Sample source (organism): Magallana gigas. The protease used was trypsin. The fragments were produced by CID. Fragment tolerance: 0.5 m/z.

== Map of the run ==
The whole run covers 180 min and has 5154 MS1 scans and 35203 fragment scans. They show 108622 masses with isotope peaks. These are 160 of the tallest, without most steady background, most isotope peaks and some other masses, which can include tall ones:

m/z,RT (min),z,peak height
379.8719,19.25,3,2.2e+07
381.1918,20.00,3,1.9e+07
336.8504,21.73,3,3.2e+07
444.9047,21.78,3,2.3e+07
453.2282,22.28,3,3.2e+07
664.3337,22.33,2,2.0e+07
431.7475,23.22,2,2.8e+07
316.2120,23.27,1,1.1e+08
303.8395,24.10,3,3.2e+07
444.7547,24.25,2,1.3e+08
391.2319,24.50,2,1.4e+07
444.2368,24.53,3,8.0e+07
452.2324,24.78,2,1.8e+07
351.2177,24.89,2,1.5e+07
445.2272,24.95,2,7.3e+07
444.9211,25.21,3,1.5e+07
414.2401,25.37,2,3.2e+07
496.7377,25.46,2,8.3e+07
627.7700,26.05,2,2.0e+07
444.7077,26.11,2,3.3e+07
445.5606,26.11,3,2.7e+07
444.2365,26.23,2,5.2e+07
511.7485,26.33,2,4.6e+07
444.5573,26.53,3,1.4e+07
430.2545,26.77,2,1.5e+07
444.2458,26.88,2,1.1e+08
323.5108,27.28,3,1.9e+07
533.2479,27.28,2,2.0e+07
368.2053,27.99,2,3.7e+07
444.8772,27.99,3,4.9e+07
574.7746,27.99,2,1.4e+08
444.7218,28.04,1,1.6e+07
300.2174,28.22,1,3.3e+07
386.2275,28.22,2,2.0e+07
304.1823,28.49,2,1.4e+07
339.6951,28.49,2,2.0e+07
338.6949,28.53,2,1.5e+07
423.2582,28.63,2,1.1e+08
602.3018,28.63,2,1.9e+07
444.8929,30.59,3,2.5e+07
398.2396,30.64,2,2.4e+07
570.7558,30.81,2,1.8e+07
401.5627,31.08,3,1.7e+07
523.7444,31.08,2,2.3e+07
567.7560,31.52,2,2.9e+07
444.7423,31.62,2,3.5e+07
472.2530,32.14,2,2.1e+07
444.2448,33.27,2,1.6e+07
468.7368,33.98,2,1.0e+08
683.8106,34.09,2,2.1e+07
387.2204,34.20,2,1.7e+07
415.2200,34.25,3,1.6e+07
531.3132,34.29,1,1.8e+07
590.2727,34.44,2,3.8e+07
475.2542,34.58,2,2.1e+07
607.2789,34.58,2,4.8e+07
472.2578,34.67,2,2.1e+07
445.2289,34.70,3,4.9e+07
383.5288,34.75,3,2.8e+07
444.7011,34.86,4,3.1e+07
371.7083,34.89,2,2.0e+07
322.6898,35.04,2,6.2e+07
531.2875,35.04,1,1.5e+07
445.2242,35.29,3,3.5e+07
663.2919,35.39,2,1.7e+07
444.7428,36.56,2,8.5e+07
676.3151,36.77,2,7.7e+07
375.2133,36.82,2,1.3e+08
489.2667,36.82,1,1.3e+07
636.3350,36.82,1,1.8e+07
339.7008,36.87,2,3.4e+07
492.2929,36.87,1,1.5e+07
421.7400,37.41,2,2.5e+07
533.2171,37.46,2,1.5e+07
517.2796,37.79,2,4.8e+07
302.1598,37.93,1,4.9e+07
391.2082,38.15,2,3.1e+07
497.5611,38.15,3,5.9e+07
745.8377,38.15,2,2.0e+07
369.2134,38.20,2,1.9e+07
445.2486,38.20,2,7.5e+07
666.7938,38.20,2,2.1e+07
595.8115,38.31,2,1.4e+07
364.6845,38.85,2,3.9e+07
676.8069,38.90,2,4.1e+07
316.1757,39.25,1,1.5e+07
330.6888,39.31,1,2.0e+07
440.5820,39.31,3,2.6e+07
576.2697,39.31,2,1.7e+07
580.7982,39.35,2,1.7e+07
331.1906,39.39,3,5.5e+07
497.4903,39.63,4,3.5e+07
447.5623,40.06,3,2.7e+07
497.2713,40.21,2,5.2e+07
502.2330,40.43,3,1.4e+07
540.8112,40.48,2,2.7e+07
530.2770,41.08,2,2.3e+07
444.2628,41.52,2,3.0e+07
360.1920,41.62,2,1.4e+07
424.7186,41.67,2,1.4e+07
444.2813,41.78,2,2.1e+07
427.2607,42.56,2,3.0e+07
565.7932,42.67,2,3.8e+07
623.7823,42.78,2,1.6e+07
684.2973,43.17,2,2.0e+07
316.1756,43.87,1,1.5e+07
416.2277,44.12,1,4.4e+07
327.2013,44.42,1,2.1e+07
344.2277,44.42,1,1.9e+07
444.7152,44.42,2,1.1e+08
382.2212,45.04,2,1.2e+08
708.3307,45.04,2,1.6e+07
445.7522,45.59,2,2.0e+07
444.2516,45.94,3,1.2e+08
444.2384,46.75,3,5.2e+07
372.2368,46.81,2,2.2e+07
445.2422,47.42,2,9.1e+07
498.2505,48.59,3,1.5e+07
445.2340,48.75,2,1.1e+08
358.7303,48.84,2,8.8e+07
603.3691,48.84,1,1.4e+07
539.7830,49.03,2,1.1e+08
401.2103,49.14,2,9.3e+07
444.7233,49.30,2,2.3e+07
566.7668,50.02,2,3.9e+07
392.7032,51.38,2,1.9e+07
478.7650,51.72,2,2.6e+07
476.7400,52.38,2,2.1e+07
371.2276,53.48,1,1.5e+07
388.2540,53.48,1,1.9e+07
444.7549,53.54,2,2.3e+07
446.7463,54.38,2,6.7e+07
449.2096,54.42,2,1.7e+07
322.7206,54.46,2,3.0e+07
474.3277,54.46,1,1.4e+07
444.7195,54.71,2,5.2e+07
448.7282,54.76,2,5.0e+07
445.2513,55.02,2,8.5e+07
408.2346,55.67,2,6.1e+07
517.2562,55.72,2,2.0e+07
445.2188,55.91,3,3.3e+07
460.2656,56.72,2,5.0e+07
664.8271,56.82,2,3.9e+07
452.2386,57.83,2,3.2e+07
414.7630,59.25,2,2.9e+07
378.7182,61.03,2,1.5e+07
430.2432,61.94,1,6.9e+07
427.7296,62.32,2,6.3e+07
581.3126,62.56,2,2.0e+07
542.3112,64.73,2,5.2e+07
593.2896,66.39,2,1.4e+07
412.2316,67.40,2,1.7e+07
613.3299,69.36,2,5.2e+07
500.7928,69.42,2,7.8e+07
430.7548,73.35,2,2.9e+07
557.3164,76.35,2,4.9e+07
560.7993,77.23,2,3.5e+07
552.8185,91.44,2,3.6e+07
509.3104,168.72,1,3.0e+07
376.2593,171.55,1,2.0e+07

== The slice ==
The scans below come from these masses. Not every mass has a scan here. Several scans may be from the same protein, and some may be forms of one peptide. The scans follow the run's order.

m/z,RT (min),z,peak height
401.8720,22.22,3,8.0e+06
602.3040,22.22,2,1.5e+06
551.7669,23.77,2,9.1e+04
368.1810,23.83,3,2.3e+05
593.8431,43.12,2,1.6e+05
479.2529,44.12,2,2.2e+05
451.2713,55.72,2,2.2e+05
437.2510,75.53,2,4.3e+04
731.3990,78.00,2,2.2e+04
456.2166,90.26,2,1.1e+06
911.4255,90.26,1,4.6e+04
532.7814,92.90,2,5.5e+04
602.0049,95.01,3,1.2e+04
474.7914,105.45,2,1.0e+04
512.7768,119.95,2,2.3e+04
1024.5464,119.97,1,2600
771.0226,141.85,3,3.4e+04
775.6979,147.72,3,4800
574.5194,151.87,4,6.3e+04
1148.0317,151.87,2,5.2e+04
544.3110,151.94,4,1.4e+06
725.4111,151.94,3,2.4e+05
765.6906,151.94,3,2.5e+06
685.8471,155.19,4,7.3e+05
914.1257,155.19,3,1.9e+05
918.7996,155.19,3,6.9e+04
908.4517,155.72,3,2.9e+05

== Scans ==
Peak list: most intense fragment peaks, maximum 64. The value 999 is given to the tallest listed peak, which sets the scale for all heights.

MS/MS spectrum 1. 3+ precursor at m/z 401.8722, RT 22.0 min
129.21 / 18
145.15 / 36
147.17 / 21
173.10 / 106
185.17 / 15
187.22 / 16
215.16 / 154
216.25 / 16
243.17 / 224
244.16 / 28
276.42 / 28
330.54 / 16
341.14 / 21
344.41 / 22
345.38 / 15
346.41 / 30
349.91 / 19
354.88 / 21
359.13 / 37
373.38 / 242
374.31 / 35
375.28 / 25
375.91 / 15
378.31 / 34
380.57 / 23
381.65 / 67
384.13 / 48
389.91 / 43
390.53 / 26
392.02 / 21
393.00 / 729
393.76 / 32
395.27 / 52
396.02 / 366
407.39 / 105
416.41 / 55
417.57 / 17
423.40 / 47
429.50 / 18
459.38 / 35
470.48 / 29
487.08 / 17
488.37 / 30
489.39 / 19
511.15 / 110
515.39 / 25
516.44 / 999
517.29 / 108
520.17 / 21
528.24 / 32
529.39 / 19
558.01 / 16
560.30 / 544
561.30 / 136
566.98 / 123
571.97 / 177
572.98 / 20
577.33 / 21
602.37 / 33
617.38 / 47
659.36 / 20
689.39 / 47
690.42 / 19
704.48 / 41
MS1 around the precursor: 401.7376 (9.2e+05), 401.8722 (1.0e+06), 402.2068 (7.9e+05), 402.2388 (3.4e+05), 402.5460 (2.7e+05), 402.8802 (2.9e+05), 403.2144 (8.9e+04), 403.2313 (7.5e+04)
Assignments: 145.15 is a2 | 147.17 is y1 | 173.10 is b2 | 373.38 is y3 | 374.31 is y3 M+1 | 396.02 is precursor-H2O+++ | 407.39 is b8-H2O++ | 423.40 is y8++ | 488.37 is y4 | 516.44 is y9++ | 566.98 is y10++
Leading candidate: ATWGATKDPEK
Est. probability: 0.99

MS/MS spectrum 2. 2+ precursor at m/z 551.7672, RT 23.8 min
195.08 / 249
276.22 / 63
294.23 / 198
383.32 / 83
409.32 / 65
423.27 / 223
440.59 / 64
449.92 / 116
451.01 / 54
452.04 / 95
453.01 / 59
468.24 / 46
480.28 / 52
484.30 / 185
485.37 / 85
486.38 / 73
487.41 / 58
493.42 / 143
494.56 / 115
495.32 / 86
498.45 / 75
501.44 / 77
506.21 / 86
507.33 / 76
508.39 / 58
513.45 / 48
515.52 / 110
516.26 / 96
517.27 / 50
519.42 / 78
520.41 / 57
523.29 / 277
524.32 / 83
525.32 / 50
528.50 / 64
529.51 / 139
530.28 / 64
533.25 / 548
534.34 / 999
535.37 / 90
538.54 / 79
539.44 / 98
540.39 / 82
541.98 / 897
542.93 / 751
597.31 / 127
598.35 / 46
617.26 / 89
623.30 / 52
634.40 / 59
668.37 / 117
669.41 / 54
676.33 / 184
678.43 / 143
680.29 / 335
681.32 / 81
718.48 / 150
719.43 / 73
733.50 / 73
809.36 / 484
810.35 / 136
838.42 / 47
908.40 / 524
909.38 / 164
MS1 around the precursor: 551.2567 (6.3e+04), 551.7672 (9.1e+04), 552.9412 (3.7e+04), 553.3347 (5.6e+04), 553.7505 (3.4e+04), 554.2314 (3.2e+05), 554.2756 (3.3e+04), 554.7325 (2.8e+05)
Assignments: 195.08 is b2 | 294.23 is b3 | 423.27 is y3 or b4 | 480.28 is b5 | 523.29 is y9++ or a6 | 533.25 is b6-H2O | 623.30 is y5 | 680.29 is y6 | 681.32 is y6 M+1 | 809.36 is y7 | 810.35 is y7 M+1 | 908.40 is y8 | 909.38 is y8 M+1
Leading candidate: GHVEGAEFTR
Est. probability: 0.99

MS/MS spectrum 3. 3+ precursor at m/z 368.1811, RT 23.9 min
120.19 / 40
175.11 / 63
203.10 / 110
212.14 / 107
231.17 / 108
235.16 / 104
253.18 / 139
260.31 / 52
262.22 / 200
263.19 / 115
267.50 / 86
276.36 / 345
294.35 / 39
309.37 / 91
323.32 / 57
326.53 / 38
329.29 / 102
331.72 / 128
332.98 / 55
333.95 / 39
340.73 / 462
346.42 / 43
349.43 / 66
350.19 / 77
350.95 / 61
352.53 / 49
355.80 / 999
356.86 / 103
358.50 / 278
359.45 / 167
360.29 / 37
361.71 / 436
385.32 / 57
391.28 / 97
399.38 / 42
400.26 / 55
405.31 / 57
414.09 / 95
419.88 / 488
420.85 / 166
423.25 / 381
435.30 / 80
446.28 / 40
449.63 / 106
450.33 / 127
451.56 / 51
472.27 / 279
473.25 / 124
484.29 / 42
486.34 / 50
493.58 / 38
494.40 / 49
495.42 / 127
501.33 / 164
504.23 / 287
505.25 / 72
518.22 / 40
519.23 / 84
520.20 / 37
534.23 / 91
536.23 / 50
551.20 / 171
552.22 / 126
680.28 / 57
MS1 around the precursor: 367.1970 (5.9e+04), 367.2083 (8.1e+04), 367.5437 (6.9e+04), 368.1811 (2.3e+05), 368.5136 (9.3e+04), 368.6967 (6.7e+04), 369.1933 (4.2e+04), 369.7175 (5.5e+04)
Assignments: 120.19 is imm(F) | 175.11 is y1 | 212.14 is b4++ or y3++ | 276.36 is b6++ or y2 | 294.35 is b3 | 331.72 is b7-H2O++ or y6-H2O++ | 340.73 is y6++ or b7++ | 414.09 is b8++ | 423.25 is y3 or b4 | 534.23 is y4-H2O | 551.20 is b6
Leading candidate: GHVEGAEFTR
Est. probability: 0.95

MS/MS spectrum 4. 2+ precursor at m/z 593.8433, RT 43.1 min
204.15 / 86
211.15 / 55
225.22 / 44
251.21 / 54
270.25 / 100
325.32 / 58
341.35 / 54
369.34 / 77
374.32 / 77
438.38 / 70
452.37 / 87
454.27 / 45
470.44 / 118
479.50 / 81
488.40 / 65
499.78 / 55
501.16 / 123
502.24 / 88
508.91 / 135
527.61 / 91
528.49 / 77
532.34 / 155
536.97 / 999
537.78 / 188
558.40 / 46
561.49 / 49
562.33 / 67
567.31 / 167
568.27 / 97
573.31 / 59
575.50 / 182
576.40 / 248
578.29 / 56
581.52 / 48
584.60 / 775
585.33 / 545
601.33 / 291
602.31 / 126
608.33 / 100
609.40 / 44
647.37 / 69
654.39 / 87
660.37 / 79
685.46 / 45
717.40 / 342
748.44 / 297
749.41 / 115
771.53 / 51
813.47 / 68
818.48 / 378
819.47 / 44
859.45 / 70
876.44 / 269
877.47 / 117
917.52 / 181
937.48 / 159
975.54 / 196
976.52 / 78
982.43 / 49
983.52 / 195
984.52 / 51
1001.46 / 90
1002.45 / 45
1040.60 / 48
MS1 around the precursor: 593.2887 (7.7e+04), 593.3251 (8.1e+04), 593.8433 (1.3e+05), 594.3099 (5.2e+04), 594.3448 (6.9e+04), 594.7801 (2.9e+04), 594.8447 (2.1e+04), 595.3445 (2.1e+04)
Assignments: 204.15 is y2 | 270.25 is b3 | 341.35 is a4 | 369.34 is b4 | 374.32 is y4 | 452.37 is b5-H2O | 470.44 is b5 | 508.91 is y11++ | 573.31 is y6 | 584.60 is precursor-H2O++ | 660.37 is y7 | 685.46 is b8 | 717.40 is y8 | 813.47 is b9 | 818.48 is y9 | 819.47 is y9 M+1 | 917.52 is y10 | 983.52 is b11 | 984.52 is b11 M+1 | 1040.60 is b12
Leading candidate: VAVVTGSAQGLGK
Est. probability: 0.99

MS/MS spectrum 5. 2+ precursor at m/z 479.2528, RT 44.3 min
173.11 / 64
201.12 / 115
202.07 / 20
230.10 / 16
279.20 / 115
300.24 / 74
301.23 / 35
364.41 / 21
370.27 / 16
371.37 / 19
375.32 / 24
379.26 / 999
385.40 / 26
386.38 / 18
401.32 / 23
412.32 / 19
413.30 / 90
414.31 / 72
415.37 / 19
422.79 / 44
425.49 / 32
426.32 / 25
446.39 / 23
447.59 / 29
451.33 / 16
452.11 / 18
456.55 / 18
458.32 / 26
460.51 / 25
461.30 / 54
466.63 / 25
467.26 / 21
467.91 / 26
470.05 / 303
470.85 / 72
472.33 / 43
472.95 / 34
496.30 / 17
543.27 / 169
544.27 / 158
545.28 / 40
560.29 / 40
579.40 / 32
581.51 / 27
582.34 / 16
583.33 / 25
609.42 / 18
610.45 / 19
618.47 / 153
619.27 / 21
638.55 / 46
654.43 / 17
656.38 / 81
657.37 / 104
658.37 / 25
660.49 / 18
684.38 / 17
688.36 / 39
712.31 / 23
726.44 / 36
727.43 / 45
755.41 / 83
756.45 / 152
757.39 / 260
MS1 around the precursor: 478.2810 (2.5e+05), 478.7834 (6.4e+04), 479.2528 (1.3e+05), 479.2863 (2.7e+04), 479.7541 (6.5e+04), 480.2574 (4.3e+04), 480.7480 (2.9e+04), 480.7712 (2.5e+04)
Assignments: 173.11 is a2 | 201.12 is b2 | 375.32 is y3 | 379.26 is y7++ | 413.30 is b4 | 470.05 is precursor-H2O++ | 583.33 is b6 | 712.31 is b7 | 755.41 is a8 | 757.39 is y7
Leading candidate: ISPDGLEAR
Est. probability: 0.99

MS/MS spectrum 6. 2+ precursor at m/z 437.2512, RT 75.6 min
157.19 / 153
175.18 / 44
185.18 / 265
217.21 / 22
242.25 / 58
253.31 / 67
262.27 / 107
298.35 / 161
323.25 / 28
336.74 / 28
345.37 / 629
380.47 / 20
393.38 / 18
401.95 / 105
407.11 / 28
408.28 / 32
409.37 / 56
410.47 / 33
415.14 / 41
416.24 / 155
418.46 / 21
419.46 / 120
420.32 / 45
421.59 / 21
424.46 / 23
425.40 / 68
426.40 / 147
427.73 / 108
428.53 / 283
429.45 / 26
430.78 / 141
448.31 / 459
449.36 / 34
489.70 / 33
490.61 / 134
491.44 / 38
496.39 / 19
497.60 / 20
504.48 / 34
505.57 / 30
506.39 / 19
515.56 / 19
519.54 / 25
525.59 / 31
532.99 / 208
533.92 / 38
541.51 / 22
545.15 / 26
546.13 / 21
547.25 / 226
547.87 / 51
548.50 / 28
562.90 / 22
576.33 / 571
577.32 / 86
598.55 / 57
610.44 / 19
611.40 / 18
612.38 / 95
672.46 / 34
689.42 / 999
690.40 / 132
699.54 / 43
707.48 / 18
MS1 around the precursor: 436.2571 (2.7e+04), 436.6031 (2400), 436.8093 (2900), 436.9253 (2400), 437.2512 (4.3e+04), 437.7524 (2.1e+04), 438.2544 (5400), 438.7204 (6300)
Assignments: 157.19 is a2 or y1-H2O | 175.18 is y1 | 185.18 is b2 | 262.27 is y2 | 298.35 is b3 | 345.37 is y5++ | 401.95 is y6++ | 408.28 is b4-H2O | 409.37 is b4-NH3 | 426.40 is b4 | 428.53 is precursor-H2O++ | 448.31 is y3 | 449.36 is y3 M+1 | 576.33 is y4 | 577.32 is y4 M+1 | 612.38 is b5 | 672.46 is y5-NH3 | 689.42 is y5 | 690.40 is y5 M+1 | 699.54 is b6
Leading candidate: ALLQWSR
Est. probability: 0.99

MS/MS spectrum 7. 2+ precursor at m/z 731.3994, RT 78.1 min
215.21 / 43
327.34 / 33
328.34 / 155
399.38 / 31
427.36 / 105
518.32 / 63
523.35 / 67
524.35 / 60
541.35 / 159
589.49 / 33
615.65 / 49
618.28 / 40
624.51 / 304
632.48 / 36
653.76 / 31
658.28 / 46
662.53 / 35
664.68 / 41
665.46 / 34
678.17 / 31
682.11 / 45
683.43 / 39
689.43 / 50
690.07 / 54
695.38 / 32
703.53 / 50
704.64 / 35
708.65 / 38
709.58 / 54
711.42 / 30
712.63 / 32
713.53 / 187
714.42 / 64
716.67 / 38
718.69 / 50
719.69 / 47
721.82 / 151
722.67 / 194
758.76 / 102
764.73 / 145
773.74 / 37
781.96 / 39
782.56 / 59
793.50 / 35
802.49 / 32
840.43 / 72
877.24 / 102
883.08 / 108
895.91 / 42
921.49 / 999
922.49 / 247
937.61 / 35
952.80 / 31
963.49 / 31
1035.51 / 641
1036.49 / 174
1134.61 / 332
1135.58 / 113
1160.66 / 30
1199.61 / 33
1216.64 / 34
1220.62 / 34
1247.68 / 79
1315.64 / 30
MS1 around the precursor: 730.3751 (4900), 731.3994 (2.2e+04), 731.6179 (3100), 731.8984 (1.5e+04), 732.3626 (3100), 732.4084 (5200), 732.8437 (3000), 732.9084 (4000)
Assignments: 215.21 is b2 | 327.34 is y3-H2O | 328.34 is b3 | 399.38 is a4 | 427.36 is b4 | 518.32 is y9++ | 523.35 is b5-H2O | 541.35 is b5 | 624.51 is y11++ | 722.67 is precursor-H2O++ | 921.49 is y8 | 922.49 is y8 M+1 | 1035.51 is y9 | 1036.49 is y9 M+1 | 1134.61 is y10 | 1135.58 is y10 M+1 | 1199.61 is b11-NH3 | 1216.64 is b11 | 1247.68 is y11 | 1315.64 is b12
Leading candidate: TLIVNPDNSYVVK
Est. probability: 0.99

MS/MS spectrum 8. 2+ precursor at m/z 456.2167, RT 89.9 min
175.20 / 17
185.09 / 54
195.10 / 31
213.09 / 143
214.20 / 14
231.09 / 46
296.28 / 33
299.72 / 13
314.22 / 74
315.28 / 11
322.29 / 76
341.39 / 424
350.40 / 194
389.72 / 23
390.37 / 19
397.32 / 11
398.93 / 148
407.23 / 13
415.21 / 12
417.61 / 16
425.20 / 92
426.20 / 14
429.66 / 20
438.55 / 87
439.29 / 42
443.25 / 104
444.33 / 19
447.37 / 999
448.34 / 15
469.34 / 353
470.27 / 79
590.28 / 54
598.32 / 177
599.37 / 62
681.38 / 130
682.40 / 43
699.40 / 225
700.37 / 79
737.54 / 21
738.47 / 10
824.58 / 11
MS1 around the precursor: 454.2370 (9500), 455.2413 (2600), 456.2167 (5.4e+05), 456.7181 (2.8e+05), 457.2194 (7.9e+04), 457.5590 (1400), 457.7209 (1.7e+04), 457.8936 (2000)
Assignments: 175.20 is y1 | 185.09 is a2 | 195.10 is b2-H2O | 213.09 is b2 | 296.28 is b3-H2O | 314.22 is b3 | 322.29 is y2 | 341.39 is y5-H2O++ | 350.40 is y5++ | 389.72 is y6-H2O++ | 398.93 is y6++ | 425.20 is b4-H2O | 426.20 is b4-H2O M+1 | 443.25 is b4 | 444.33 is b4 M+1 | 447.37 is precursor-H2O++ | 469.34 is y3 | 470.27 is y3 M+1 | 590.28 is b5 | 598.32 is y4 | 599.37 is y4 M+1 | 681.38 is y5-H2O | 699.40 is y5 | 700.37 is y5 M+1 | 737.54 is b6 | 738.47 is b6 M+1
Leading candidate: DPTEFFR
Est. probability: 0.99

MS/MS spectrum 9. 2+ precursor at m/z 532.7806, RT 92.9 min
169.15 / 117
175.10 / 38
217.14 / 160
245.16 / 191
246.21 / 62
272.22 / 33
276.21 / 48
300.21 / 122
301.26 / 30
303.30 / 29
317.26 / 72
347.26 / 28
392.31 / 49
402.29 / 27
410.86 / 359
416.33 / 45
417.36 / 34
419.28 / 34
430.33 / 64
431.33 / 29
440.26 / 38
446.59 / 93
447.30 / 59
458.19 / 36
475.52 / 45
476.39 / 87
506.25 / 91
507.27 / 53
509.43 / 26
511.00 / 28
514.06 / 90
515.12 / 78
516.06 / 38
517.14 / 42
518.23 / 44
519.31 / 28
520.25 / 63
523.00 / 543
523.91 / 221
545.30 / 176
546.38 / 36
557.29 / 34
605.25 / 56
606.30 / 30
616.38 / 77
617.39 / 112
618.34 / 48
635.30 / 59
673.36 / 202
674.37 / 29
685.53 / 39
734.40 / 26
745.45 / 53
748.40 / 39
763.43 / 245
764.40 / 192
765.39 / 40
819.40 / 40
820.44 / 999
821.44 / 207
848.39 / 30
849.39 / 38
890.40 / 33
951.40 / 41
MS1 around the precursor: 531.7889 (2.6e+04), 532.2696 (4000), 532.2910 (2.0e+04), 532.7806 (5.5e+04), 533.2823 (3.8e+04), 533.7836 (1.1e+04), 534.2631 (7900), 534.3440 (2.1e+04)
Assignments: 175.10 is y1 | 217.14 is a2 | 245.16 is b2 | 246.21 is y2 | 300.21 is y3-NH3 | 317.26 is y3 | 392.31 is b3 | 410.86 is y7++ | 430.33 is y4 | 476.39 is y8++ | 520.25 is b4 | 545.30 is y5 | 546.38 is y5 M+1 | 617.39 is b5-H2O | 635.30 is b5 | 673.36 is y6 | 674.37 is y6 M+1 | 748.40 is b6 | 819.40 is b7 | 820.44 is y7 | 821.44 is y7 M+1 | 890.40 is b8 | 951.40 is y8
Leading candidate: LMFQDLAAR
Est. probability: 0.99

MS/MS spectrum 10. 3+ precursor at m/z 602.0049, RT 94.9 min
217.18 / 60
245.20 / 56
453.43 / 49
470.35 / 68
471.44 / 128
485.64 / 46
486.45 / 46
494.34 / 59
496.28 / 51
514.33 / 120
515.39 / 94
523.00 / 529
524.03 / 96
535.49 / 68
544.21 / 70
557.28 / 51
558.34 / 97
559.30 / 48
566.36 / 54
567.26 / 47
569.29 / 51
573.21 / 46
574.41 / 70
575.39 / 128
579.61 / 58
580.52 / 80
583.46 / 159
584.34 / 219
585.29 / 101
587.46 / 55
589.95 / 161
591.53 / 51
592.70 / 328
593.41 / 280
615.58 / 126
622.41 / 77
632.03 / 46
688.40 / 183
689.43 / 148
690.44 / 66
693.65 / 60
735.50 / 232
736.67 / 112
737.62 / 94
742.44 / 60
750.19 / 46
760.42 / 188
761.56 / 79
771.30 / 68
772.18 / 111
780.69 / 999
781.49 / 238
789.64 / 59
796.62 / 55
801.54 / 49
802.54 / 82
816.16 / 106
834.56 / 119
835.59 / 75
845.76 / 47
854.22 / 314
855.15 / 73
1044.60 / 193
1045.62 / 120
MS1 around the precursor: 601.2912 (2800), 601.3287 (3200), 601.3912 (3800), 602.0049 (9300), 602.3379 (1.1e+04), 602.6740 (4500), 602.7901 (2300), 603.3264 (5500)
Assignments: 217.18 is a2 | 245.20 is b2 | 494.34 is y4 | 523.00 is y9++ | 535.49 is b10++ | 557.28 is b5-H2O | 558.34 is b5-NH3 | 559.30 is b5-NH3 M+1 | 575.39 is b5 | 615.58 is y11++ | 622.41 is y5 | 735.50 is y6 | 736.67 is y6 M+1 | 742.44 is b7-H2O | 760.42 is b7 | 761.56 is b7 M+1 | 780.69 is y14++ | 834.56 is y7 | 835.59 is y7 M+1 | 854.22 is y15++ | 1044.60 is y9 | 1045.62 is y9 M+1
Leading candidate: PFSNEGKPLVIQFTVK
Est. probability: 0.99

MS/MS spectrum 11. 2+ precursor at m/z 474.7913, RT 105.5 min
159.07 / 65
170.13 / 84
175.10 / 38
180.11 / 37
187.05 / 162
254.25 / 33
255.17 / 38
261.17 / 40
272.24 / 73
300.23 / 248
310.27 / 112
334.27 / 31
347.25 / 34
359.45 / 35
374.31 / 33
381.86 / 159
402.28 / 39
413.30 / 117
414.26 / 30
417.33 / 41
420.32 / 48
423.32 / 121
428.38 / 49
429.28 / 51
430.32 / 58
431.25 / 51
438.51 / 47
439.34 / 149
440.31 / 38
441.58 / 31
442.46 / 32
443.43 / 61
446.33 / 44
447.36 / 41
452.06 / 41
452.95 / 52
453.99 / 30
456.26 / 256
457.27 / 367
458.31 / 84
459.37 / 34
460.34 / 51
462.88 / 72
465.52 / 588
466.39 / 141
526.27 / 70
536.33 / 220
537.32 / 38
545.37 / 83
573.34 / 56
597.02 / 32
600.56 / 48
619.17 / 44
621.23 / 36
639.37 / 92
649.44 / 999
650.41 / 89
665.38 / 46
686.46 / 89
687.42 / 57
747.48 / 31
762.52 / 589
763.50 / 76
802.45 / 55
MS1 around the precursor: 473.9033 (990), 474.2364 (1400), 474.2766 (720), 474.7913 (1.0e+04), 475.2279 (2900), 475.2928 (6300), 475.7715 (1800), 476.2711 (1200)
Assignments: 159.07 is a2 | 187.05 is b2 | 272.24 is a3 | 300.23 is b3 | 310.27 is y2 | 381.86 is y6++ | 413.30 is b4 | 414.26 is b4 M+1 | 423.32 is y3 | 465.52 is precursor-H2O++ | 526.27 is b5 | 536.33 is y4 | 537.32 is y4 M+1 | 639.37 is b6 | 649.44 is y5 | 650.41 is y5 M+1 | 762.52 is y6 | 763.50 is y6 M+1 | 802.45 is b7
Leading candidate: DAILLLYK
Est. probability: 0.99

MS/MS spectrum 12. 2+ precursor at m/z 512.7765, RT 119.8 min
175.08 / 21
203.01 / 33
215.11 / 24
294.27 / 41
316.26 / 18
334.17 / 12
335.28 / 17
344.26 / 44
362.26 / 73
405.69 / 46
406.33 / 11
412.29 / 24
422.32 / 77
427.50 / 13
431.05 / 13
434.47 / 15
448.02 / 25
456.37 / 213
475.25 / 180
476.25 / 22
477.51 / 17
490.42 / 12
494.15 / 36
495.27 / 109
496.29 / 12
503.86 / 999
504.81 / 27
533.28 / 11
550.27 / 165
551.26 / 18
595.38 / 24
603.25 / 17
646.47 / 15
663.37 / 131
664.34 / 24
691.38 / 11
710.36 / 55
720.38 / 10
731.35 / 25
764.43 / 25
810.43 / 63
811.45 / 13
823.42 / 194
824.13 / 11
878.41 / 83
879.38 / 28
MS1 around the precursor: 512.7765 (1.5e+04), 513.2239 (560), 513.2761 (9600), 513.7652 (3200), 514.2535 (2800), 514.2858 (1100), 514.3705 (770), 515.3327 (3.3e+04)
Assignments: 215.11 is b2 | 294.27 is y2 | 344.26 is b3-H2O | 362.26 is b3 | 405.69 is y6++ | 422.32 is y3 | 456.37 is y7++ | 475.25 is b4 | 476.25 is b4 M+1 | 503.86 is precursor-H2O++ | 550.27 is y4 | 551.26 is y4 M+1 | 663.37 is y5 | 664.34 is y5 M+1 | 731.35 is b6 | 810.43 is y6 | 811.45 is y6 M+1 | 878.41 is b7 | 879.38 is b7 M+1
Leading candidate: (ac)-ATFIQQFK
Est. probability: 0.99

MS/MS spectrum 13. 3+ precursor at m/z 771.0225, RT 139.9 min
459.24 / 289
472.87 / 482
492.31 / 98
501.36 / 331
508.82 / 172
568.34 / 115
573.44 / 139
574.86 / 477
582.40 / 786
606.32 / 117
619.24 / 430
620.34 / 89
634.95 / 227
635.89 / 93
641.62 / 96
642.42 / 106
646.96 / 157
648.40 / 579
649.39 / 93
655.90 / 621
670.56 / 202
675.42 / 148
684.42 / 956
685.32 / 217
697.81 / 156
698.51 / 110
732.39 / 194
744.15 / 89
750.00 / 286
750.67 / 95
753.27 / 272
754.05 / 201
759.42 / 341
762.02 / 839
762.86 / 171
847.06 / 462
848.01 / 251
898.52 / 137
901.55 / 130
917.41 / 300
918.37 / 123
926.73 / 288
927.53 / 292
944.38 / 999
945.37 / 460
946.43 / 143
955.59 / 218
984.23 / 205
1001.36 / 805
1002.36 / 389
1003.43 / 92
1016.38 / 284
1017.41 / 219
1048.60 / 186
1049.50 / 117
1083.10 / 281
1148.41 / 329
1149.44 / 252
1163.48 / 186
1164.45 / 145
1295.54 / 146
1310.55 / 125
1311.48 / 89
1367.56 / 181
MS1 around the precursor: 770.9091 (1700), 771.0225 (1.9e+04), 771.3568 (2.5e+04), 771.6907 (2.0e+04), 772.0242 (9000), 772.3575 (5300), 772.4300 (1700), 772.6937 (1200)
Assignments: 459.24 is y5 or b8++ | 472.87 is y9++ | 501.36 is y10++ | 508.82 is b9++ | 574.86 is y11++ | 582.40 is b10++ | 619.24 is y6 | 620.34 is y6 M+1 | 646.96 is b11-H2O++ | 648.40 is y12++ | 655.90 is b11++ | 675.42 is b12-H2O++ | 684.42 is b12++ | 697.81 is y13++ | 732.39 is y7 | 847.06 is b15++ | 901.55 is y16++ | 917.41 is b8 | 918.37 is b8 M+1 | 944.38 is y9 | 945.37 is y9 M+1 | 955.59 is b17++ | 1001.36 is y10 | 1016.38 is b9 | 1017.41 is b9 M+1 | 1083.10 is b20++ | 1148.41 is y11 | 1149.44 is y11 M+1 | 1163.48 is b10 | 1164.45 is b10 M+1 | 1295.54 is y12 | 1310.55 is b11 | 1311.48 is b11 M+1 | 1367.56 is b12
Leading candidate: LHGDSPYFVM(ox)FGPDIC(cam)GPGTK
Est. probability: 0.99

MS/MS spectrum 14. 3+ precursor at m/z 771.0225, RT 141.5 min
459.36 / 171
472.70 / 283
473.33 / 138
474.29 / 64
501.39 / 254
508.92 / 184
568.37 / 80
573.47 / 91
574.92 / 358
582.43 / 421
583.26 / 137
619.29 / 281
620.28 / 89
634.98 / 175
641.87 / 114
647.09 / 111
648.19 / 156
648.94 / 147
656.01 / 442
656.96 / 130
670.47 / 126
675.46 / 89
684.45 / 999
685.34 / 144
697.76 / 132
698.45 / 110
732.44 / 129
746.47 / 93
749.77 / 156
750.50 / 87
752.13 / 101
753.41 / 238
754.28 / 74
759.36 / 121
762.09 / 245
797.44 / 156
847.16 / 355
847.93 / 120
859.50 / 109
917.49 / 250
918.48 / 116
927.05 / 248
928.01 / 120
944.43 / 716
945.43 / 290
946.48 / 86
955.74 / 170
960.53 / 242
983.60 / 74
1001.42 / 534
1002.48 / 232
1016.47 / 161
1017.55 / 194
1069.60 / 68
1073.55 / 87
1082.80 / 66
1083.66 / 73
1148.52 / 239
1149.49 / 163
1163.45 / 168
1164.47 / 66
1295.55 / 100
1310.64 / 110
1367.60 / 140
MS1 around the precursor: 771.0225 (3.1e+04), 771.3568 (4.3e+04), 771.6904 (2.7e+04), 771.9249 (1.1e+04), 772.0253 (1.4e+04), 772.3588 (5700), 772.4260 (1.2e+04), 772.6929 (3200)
The same precursor as scan 13, but 2 min later. Shared peaks include that scan's y9++, y10, y10++, y11, y11++, y12, y12++ and y13++.
Assignments: 459.36 is b8++ or y5 | 472.70 is y9++ | 501.39 is y10++ | 508.92 is b9++ | 573.47 is b10-H2O++ | 574.92 is y11++ | 582.43 is b10++ | 619.29 is y6 | 620.28 is y6 M+1 | 648.19 is y12++ | 656.01 is b11++ | 675.46 is b12-H2O++ | 684.45 is b12++ | 697.76 is y13++ | 732.44 is y7 | 847.16 is b15++ | 917.49 is b8 | 918.48 is b8 M+1 | 927.05 is b16++ | 944.43 is y9 | 945.43 is y9 M+1 | 955.74 is b17++ | 1001.42 is y10 | 1016.47 is b9 | 1082.80 is b20++ | 1148.52 is y11 | 1149.49 is y11 M+1 | 1163.45 is b10 | 1164.47 is b10 M+1 | 1295.55 is y12 | 1310.64 is b11 | 1367.60 is b12
Leading candidate: LHGDSPYFVM(ox)FGPDIC(cam)GPGTK
Est. probability: 0.99

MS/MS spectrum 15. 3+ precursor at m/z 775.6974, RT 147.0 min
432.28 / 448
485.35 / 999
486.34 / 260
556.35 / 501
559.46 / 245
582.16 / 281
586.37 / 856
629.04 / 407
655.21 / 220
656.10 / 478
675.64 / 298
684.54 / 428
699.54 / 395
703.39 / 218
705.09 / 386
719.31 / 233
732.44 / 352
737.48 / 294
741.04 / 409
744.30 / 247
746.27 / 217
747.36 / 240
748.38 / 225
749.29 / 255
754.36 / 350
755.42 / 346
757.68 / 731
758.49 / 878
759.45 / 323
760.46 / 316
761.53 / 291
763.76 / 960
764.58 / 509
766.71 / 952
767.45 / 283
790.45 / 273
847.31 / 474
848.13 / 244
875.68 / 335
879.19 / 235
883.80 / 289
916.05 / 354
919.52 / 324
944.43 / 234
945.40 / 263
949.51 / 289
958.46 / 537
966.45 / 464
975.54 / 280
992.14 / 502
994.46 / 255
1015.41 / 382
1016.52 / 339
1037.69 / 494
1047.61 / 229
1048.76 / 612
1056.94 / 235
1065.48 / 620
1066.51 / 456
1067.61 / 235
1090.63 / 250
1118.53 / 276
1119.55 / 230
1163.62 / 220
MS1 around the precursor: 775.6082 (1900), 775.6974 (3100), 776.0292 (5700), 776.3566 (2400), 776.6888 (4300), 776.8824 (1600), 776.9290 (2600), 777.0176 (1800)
Assignments: 582.16 is y11++ or b10++ | 655.21 is y12++ | 656.10 is b11++ | 684.54 is b12++ | 705.09 is y13++ | 746.27 is y7 | 790.45 is b14++ | 847.31 is b15++ | 958.46 is y9 | 1015.41 is y10 | 1163.62 is b10
Leading candidate: LHGDSPYFVM(ox)FGPDIC(pam)GPGTK
Est. probability: 0.30
Could also be: something unlisted, probability 0.70

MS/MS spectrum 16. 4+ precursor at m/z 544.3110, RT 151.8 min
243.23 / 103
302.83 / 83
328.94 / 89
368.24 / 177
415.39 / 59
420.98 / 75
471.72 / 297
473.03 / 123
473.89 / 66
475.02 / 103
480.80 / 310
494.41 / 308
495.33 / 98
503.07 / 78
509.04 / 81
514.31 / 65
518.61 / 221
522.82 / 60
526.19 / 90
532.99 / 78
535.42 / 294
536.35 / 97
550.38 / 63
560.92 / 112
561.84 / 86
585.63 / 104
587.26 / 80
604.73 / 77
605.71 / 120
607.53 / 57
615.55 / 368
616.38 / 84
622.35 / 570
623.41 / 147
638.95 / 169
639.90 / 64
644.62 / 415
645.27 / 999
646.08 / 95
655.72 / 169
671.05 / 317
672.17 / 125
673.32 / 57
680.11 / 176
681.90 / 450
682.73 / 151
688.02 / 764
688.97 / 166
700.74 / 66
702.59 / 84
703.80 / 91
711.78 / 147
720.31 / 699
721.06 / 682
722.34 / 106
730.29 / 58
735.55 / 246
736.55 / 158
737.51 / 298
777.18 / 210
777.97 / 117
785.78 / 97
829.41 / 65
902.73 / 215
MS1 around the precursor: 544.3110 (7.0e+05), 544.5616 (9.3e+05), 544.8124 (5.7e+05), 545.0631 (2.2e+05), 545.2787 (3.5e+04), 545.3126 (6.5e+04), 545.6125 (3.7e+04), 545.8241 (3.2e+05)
Against scan 10, this peptide measures about 370.22 Da heavier. Shared peaks include scan 10's y4, y5, y6 and y9++. Shifted by that mass, divided by the ion's charge: that scan's b10++ to 720.31 (b13++ here).
Assignments: 243.23 is b2 | 480.80 is b13+++ | 494.41 is y4 | 495.33 is y4 M+1 | 518.61 is b14+++ | 522.82 is y9++ | 587.26 is y10++ | 615.55 is y11++ or b5 | 622.35 is y5 | 623.41 is y5 M+1 | 671.05 is b12++ | 680.11 is y12++ | 688.02 is y18+++ | 702.59 is b6 | 720.31 is b13++ | 735.55 is y6 | 777.18 is b14++ | 902.73 is y16++
Leading candidate: LEKPFSNEGKPLVIQFTVK
Est. probability: 0.99

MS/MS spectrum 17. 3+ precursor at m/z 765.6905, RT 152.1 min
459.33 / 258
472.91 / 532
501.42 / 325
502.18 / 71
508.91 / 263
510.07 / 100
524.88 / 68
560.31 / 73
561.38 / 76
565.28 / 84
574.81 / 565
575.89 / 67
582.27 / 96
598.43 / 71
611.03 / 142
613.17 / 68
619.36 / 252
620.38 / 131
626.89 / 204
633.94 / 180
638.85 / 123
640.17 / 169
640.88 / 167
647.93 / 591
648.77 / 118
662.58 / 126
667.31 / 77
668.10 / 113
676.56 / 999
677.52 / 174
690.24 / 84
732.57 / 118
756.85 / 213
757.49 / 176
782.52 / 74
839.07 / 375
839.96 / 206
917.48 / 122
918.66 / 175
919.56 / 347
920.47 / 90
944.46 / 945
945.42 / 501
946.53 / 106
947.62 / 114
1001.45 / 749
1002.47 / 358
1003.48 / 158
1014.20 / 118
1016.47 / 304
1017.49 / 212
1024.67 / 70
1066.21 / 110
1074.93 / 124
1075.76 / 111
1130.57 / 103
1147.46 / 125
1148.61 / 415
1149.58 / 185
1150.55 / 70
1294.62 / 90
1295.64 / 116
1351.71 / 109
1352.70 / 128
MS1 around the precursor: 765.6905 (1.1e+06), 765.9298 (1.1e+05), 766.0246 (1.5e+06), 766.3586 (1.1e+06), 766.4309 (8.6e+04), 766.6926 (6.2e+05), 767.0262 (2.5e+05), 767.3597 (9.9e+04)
Against scan 13, the neutral mass is about 16.00 Da lighter. Shared peaks include scan 13's b9, b9++, y6, y9, y9++, y10, y10++ and y11. Moved by the same mass, divided by the ion's charge: that scan's b10 to 1147.46, b11 to 1294.62, b11++ to 647.93, b12 to 1351.71, b12++ to 676.56.
Assignments: 459.33 is y5 | 472.91 is y9++ | 501.42 is y10++ | 508.91 is b9++ | 565.28 is b10-H2O++ | 619.36 is y6 | 620.38 is y6 M+1 | 638.85 is b11-H2O++ | 647.93 is b11++ | 667.31 is b12-H2O++ | 676.56 is b12++ | 782.52 is b14++ | 839.07 is b15++ | 917.48 is b8 | 944.46 is y9 | 945.42 is y9 M+1 | 947.62 is b17++ | 1001.45 is y10 | 1002.47 is y10 M+1 | 1016.47 is b9 | 1017.49 is b9 M+1 | 1024.67 is b19++ | 1066.21 is b20-H2O++ | 1074.93 is b20++ | 1130.57 is y11-H2O | 1147.46 is b10 | 1148.61 is y11 | 1149.58 is y11 M+1 | 1294.62 is b11 | 1351.71 is b12
Leading candidate: LHGDSPYFVMFGPDIC(cam)GPGTK
Est. probability: 0.99

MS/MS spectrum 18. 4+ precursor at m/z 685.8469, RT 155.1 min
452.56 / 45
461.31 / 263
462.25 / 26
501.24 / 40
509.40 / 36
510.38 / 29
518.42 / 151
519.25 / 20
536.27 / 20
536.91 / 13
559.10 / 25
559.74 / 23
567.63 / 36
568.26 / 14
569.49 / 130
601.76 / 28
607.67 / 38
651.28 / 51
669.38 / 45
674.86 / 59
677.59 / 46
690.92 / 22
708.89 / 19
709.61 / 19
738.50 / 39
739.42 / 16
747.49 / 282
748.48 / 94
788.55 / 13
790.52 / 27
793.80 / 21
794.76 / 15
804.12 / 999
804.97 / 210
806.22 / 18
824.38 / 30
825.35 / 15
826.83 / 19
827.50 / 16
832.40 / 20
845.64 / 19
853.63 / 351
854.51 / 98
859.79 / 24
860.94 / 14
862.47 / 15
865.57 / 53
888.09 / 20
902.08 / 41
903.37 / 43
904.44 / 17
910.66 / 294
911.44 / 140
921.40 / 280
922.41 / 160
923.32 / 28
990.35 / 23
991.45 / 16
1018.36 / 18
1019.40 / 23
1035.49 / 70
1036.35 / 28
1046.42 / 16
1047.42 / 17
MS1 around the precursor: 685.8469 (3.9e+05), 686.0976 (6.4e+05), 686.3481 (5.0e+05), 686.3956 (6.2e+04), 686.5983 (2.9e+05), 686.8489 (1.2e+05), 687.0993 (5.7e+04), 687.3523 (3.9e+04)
Compared with scan 7, this peptide measures about 1278.57 Da heavier. Recurring here: scan 7's y8, y9 and y9++.
Assignments: 461.31 is y8++ or b11+++ | 501.24 is b4-H2O | 518.42 is y9++ | 569.49 is b14+++ | 690.92 is b11++ | 747.49 is b12++ | 804.12 is b13++ | 824.38 is y7 | 825.35 is y7 M+1 | 853.63 is b14++ | 910.66 is b15++ | 921.40 is y8 | 922.41 is y8 M+1 | 1035.49 is y9 | 1036.35 is y9 M+1
Leading candidate: C(cam)KDDVFTHLYTLIVNPDNSYVVK
Est. probability: 0.99

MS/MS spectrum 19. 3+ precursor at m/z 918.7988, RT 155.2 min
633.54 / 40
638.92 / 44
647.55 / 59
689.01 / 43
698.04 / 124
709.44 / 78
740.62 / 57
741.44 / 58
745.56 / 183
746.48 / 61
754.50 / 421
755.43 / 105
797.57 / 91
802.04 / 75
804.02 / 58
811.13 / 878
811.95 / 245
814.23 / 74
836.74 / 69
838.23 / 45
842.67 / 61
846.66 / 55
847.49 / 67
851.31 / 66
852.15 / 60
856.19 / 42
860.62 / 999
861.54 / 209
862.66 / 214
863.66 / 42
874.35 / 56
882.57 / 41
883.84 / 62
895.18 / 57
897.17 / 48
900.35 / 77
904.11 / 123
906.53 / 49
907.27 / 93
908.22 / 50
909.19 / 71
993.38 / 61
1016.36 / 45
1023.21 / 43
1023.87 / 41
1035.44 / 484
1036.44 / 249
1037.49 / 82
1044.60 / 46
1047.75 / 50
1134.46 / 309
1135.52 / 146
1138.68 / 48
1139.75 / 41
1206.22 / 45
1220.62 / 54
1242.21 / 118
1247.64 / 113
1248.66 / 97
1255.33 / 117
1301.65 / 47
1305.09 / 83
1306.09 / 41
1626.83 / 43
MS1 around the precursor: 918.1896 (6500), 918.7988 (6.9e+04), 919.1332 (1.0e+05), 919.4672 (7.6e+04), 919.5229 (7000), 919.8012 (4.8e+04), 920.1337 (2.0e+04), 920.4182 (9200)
Assignments: 698.04 is b11++ | 709.44 is y6 | 745.56 is b12-H2O++ | 754.50 is b12++ | 811.13 is b13++ | 860.62 is b14++ | 1035.44 is y9 | 1036.44 is y9 M+1 | 1134.46 is y10 | 1135.52 is y10 M+1 | 1247.64 is y11 | 1248.66 is y11 M+1 | 1255.33 is b21++ | 1305.09 is b22++
Leading candidate: C(pam)KDDVFTHLYTLIVNPDNSYVVK
Est. probability: 0.30
Could also be: something unlisted, probability 0.70

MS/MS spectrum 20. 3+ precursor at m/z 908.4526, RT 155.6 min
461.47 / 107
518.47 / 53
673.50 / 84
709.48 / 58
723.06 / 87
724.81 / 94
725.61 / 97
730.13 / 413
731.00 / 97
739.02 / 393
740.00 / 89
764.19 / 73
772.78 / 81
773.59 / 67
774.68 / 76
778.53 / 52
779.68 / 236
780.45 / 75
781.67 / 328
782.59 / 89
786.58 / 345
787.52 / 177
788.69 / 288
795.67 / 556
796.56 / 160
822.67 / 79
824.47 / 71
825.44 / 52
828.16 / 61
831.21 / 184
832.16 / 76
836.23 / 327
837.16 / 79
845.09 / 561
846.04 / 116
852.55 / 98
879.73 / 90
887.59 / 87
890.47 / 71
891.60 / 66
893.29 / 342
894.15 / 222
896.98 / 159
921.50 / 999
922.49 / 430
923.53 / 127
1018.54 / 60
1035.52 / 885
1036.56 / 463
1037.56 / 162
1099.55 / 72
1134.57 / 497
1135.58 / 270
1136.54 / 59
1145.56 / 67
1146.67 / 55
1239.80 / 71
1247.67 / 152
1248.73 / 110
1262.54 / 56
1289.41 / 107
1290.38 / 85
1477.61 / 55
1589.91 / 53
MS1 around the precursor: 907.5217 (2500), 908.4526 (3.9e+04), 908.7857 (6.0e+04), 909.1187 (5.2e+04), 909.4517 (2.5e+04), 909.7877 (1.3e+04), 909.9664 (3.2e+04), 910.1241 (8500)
Compared with scan 18, this peptide measures about 17.02 Da lighter. Recurring here: scan 18's y7, y8, y9 and y9++. Shifted by that mass, divided by the ion's charge: that scan's b12++ to 739.02, b13++ to 795.67, b14++ to 845.09.
Assignments: 461.47 is y8++ | 518.47 is y9++ | 673.50 is b11-H2O++ | 709.48 is y6 | 730.13 is b12-H2O++ or b6-H2O | 739.02 is b12++ | 786.58 is b13-H2O++ | 795.67 is b13++ | 824.47 is y7 | 831.21 is b7-H2O | 832.16 is b7-H2O M+1 | 845.09 is b14++ | 921.50 is y8 | 922.49 is y8 M+1 | 1018.54 is y9-NH3 | 1035.52 is y9 | 1036.56 is y9 M+1 | 1099.55 is b9 | 1134.57 is y10 | 1135.58 is y10 M+1 | 1239.80 is b21++ | 1247.67 is y11 | 1248.73 is y11 M+1 | 1262.54 is b10 | 1289.41 is b22++ | 1589.91 is b13
Leading candidate: C(pyrocam)KDDVFTHLYTLIVNPDNSYVVK
Est. probability: 0.80
Could also be: something unlisted, probability 0.20

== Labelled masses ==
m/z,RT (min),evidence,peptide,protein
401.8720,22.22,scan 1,ATWGATKDPEK,Calreticulin (A0A8W8KPL5)
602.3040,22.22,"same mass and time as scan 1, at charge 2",ATWGATKDPEK,Calreticulin (A0A8W8KPL5)
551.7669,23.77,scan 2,GHVEGAEFTR,ABC transporter domain-containing protein (A0A8W8HWB8)
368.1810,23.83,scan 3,GHVEGAEFTR,ABC transporter domain-containing protein (A0A8W8HWB8)
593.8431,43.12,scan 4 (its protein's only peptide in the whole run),VAVVTGSAQGLGK,15-hydroxyprostaglandin dehydrogenase [NAD(+)] (A0A8W8MNY5) (rests on one peptide)
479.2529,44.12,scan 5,ISPDGLEAR,B30.2/SPRY domain-containing protein (A0A8W8KIB7)
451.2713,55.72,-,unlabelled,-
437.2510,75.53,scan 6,ALLQWSR,Protein sel-1-like protein 1 (A0A8W8I942)
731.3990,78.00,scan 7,TLIVNPDNSYVVK,Calreticulin (A0A8W8KPL5)
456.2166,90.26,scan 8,DPTEFFR,Calreticulin (A0A8W8KPL5)
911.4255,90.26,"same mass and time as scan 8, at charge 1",DPTEFFR,Calreticulin (A0A8W8KPL5)
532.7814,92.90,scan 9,LMFQDLAAR,Protein sel-1-like protein 1 (A0A8W8I942)
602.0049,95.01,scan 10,PFSNEGKPLVIQFTVK,Calreticulin (A0A8W8KPL5)
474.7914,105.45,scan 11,DAILLLYK,B30.2/SPRY domain-containing protein (A0A8W8KIB7)
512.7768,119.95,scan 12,(ac)-ATFIQQFK,ABC transporter domain-containing protein (A0A8W8HWB8)
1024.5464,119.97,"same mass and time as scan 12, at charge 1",(ac)-ATFIQQFK,ABC transporter domain-containing protein (A0A8W8HWB8)
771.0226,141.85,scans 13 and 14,LHGDSPYFVM(ox)FGPDIC(cam)GPGTK,Calreticulin (A0A8W8KPL5)
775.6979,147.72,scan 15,LHGDSPYFVM(ox)FGPDIC(pam)GPGTK (only a guess),"Calreticulin (A0A8W8KPL5), if the peptide is right"
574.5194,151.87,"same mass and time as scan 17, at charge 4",LHGDSPYFVMFGPDIC(cam)GPGTK,Calreticulin (A0A8W8KPL5)
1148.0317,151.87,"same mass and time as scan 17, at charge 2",LHGDSPYFVMFGPDIC(cam)GPGTK,Calreticulin (A0A8W8KPL5)
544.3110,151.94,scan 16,LEKPFSNEGKPLVIQFTVK,Calreticulin (A0A8W8KPL5)
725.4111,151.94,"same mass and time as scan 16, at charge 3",LEKPFSNEGKPLVIQFTVK,Calreticulin (A0A8W8KPL5)
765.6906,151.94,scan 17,LHGDSPYFVMFGPDIC(cam)GPGTK,Calreticulin (A0A8W8KPL5)
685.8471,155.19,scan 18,C(cam)KDDVFTHLYTLIVNPDNSYVVK,Calreticulin (A0A8W8KPL5)
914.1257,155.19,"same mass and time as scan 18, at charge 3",C(cam)KDDVFTHLYTLIVNPDNSYVVK,Calreticulin (A0A8W8KPL5)
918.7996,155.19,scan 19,C(pam)KDDVFTHLYTLIVNPDNSYVVK (only a guess),"Calreticulin (A0A8W8KPL5), if the peptide is right"
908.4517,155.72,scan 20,C(pyrocam)KDDVFTHLYTLIVNPDNSYVVK (uncertain),"Calreticulin (A0A8W8KPL5), if the peptide is right"

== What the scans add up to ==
- Scans 1, 7, 8, 10, 13, 14, 16, 17 and 18: 7 peptides of Calreticulin (A0A8W8KPL5, Magallana gigas). These scans cover residues 45-51, 108-126, 150-170, 191-213 and 373-383 of its 442 residues. Scans 15, 19 and 20 may belong here too.
- Scans 2, 3 and 12: 2 peptides of ABC transporter domain-containing protein (A0A8W8HWB8, Magallana gigas). These scans cover residues 28-35 and 780-789 of its 1751 residues.
- Scans 5 and 11: 2 peptides of B30.2/SPRY domain-containing protein (A0A8W8KIB7, Magallana gigas). These scans cover residues 167-174 and 330-338 of its 444 residues.
- Scans 6 and 9: 2 peptides of Protein sel-1-like protein 1 (A0A8W8I942, Magallana gigas). These scans cover residues 593-601 and 964-970 of its 1117 residues.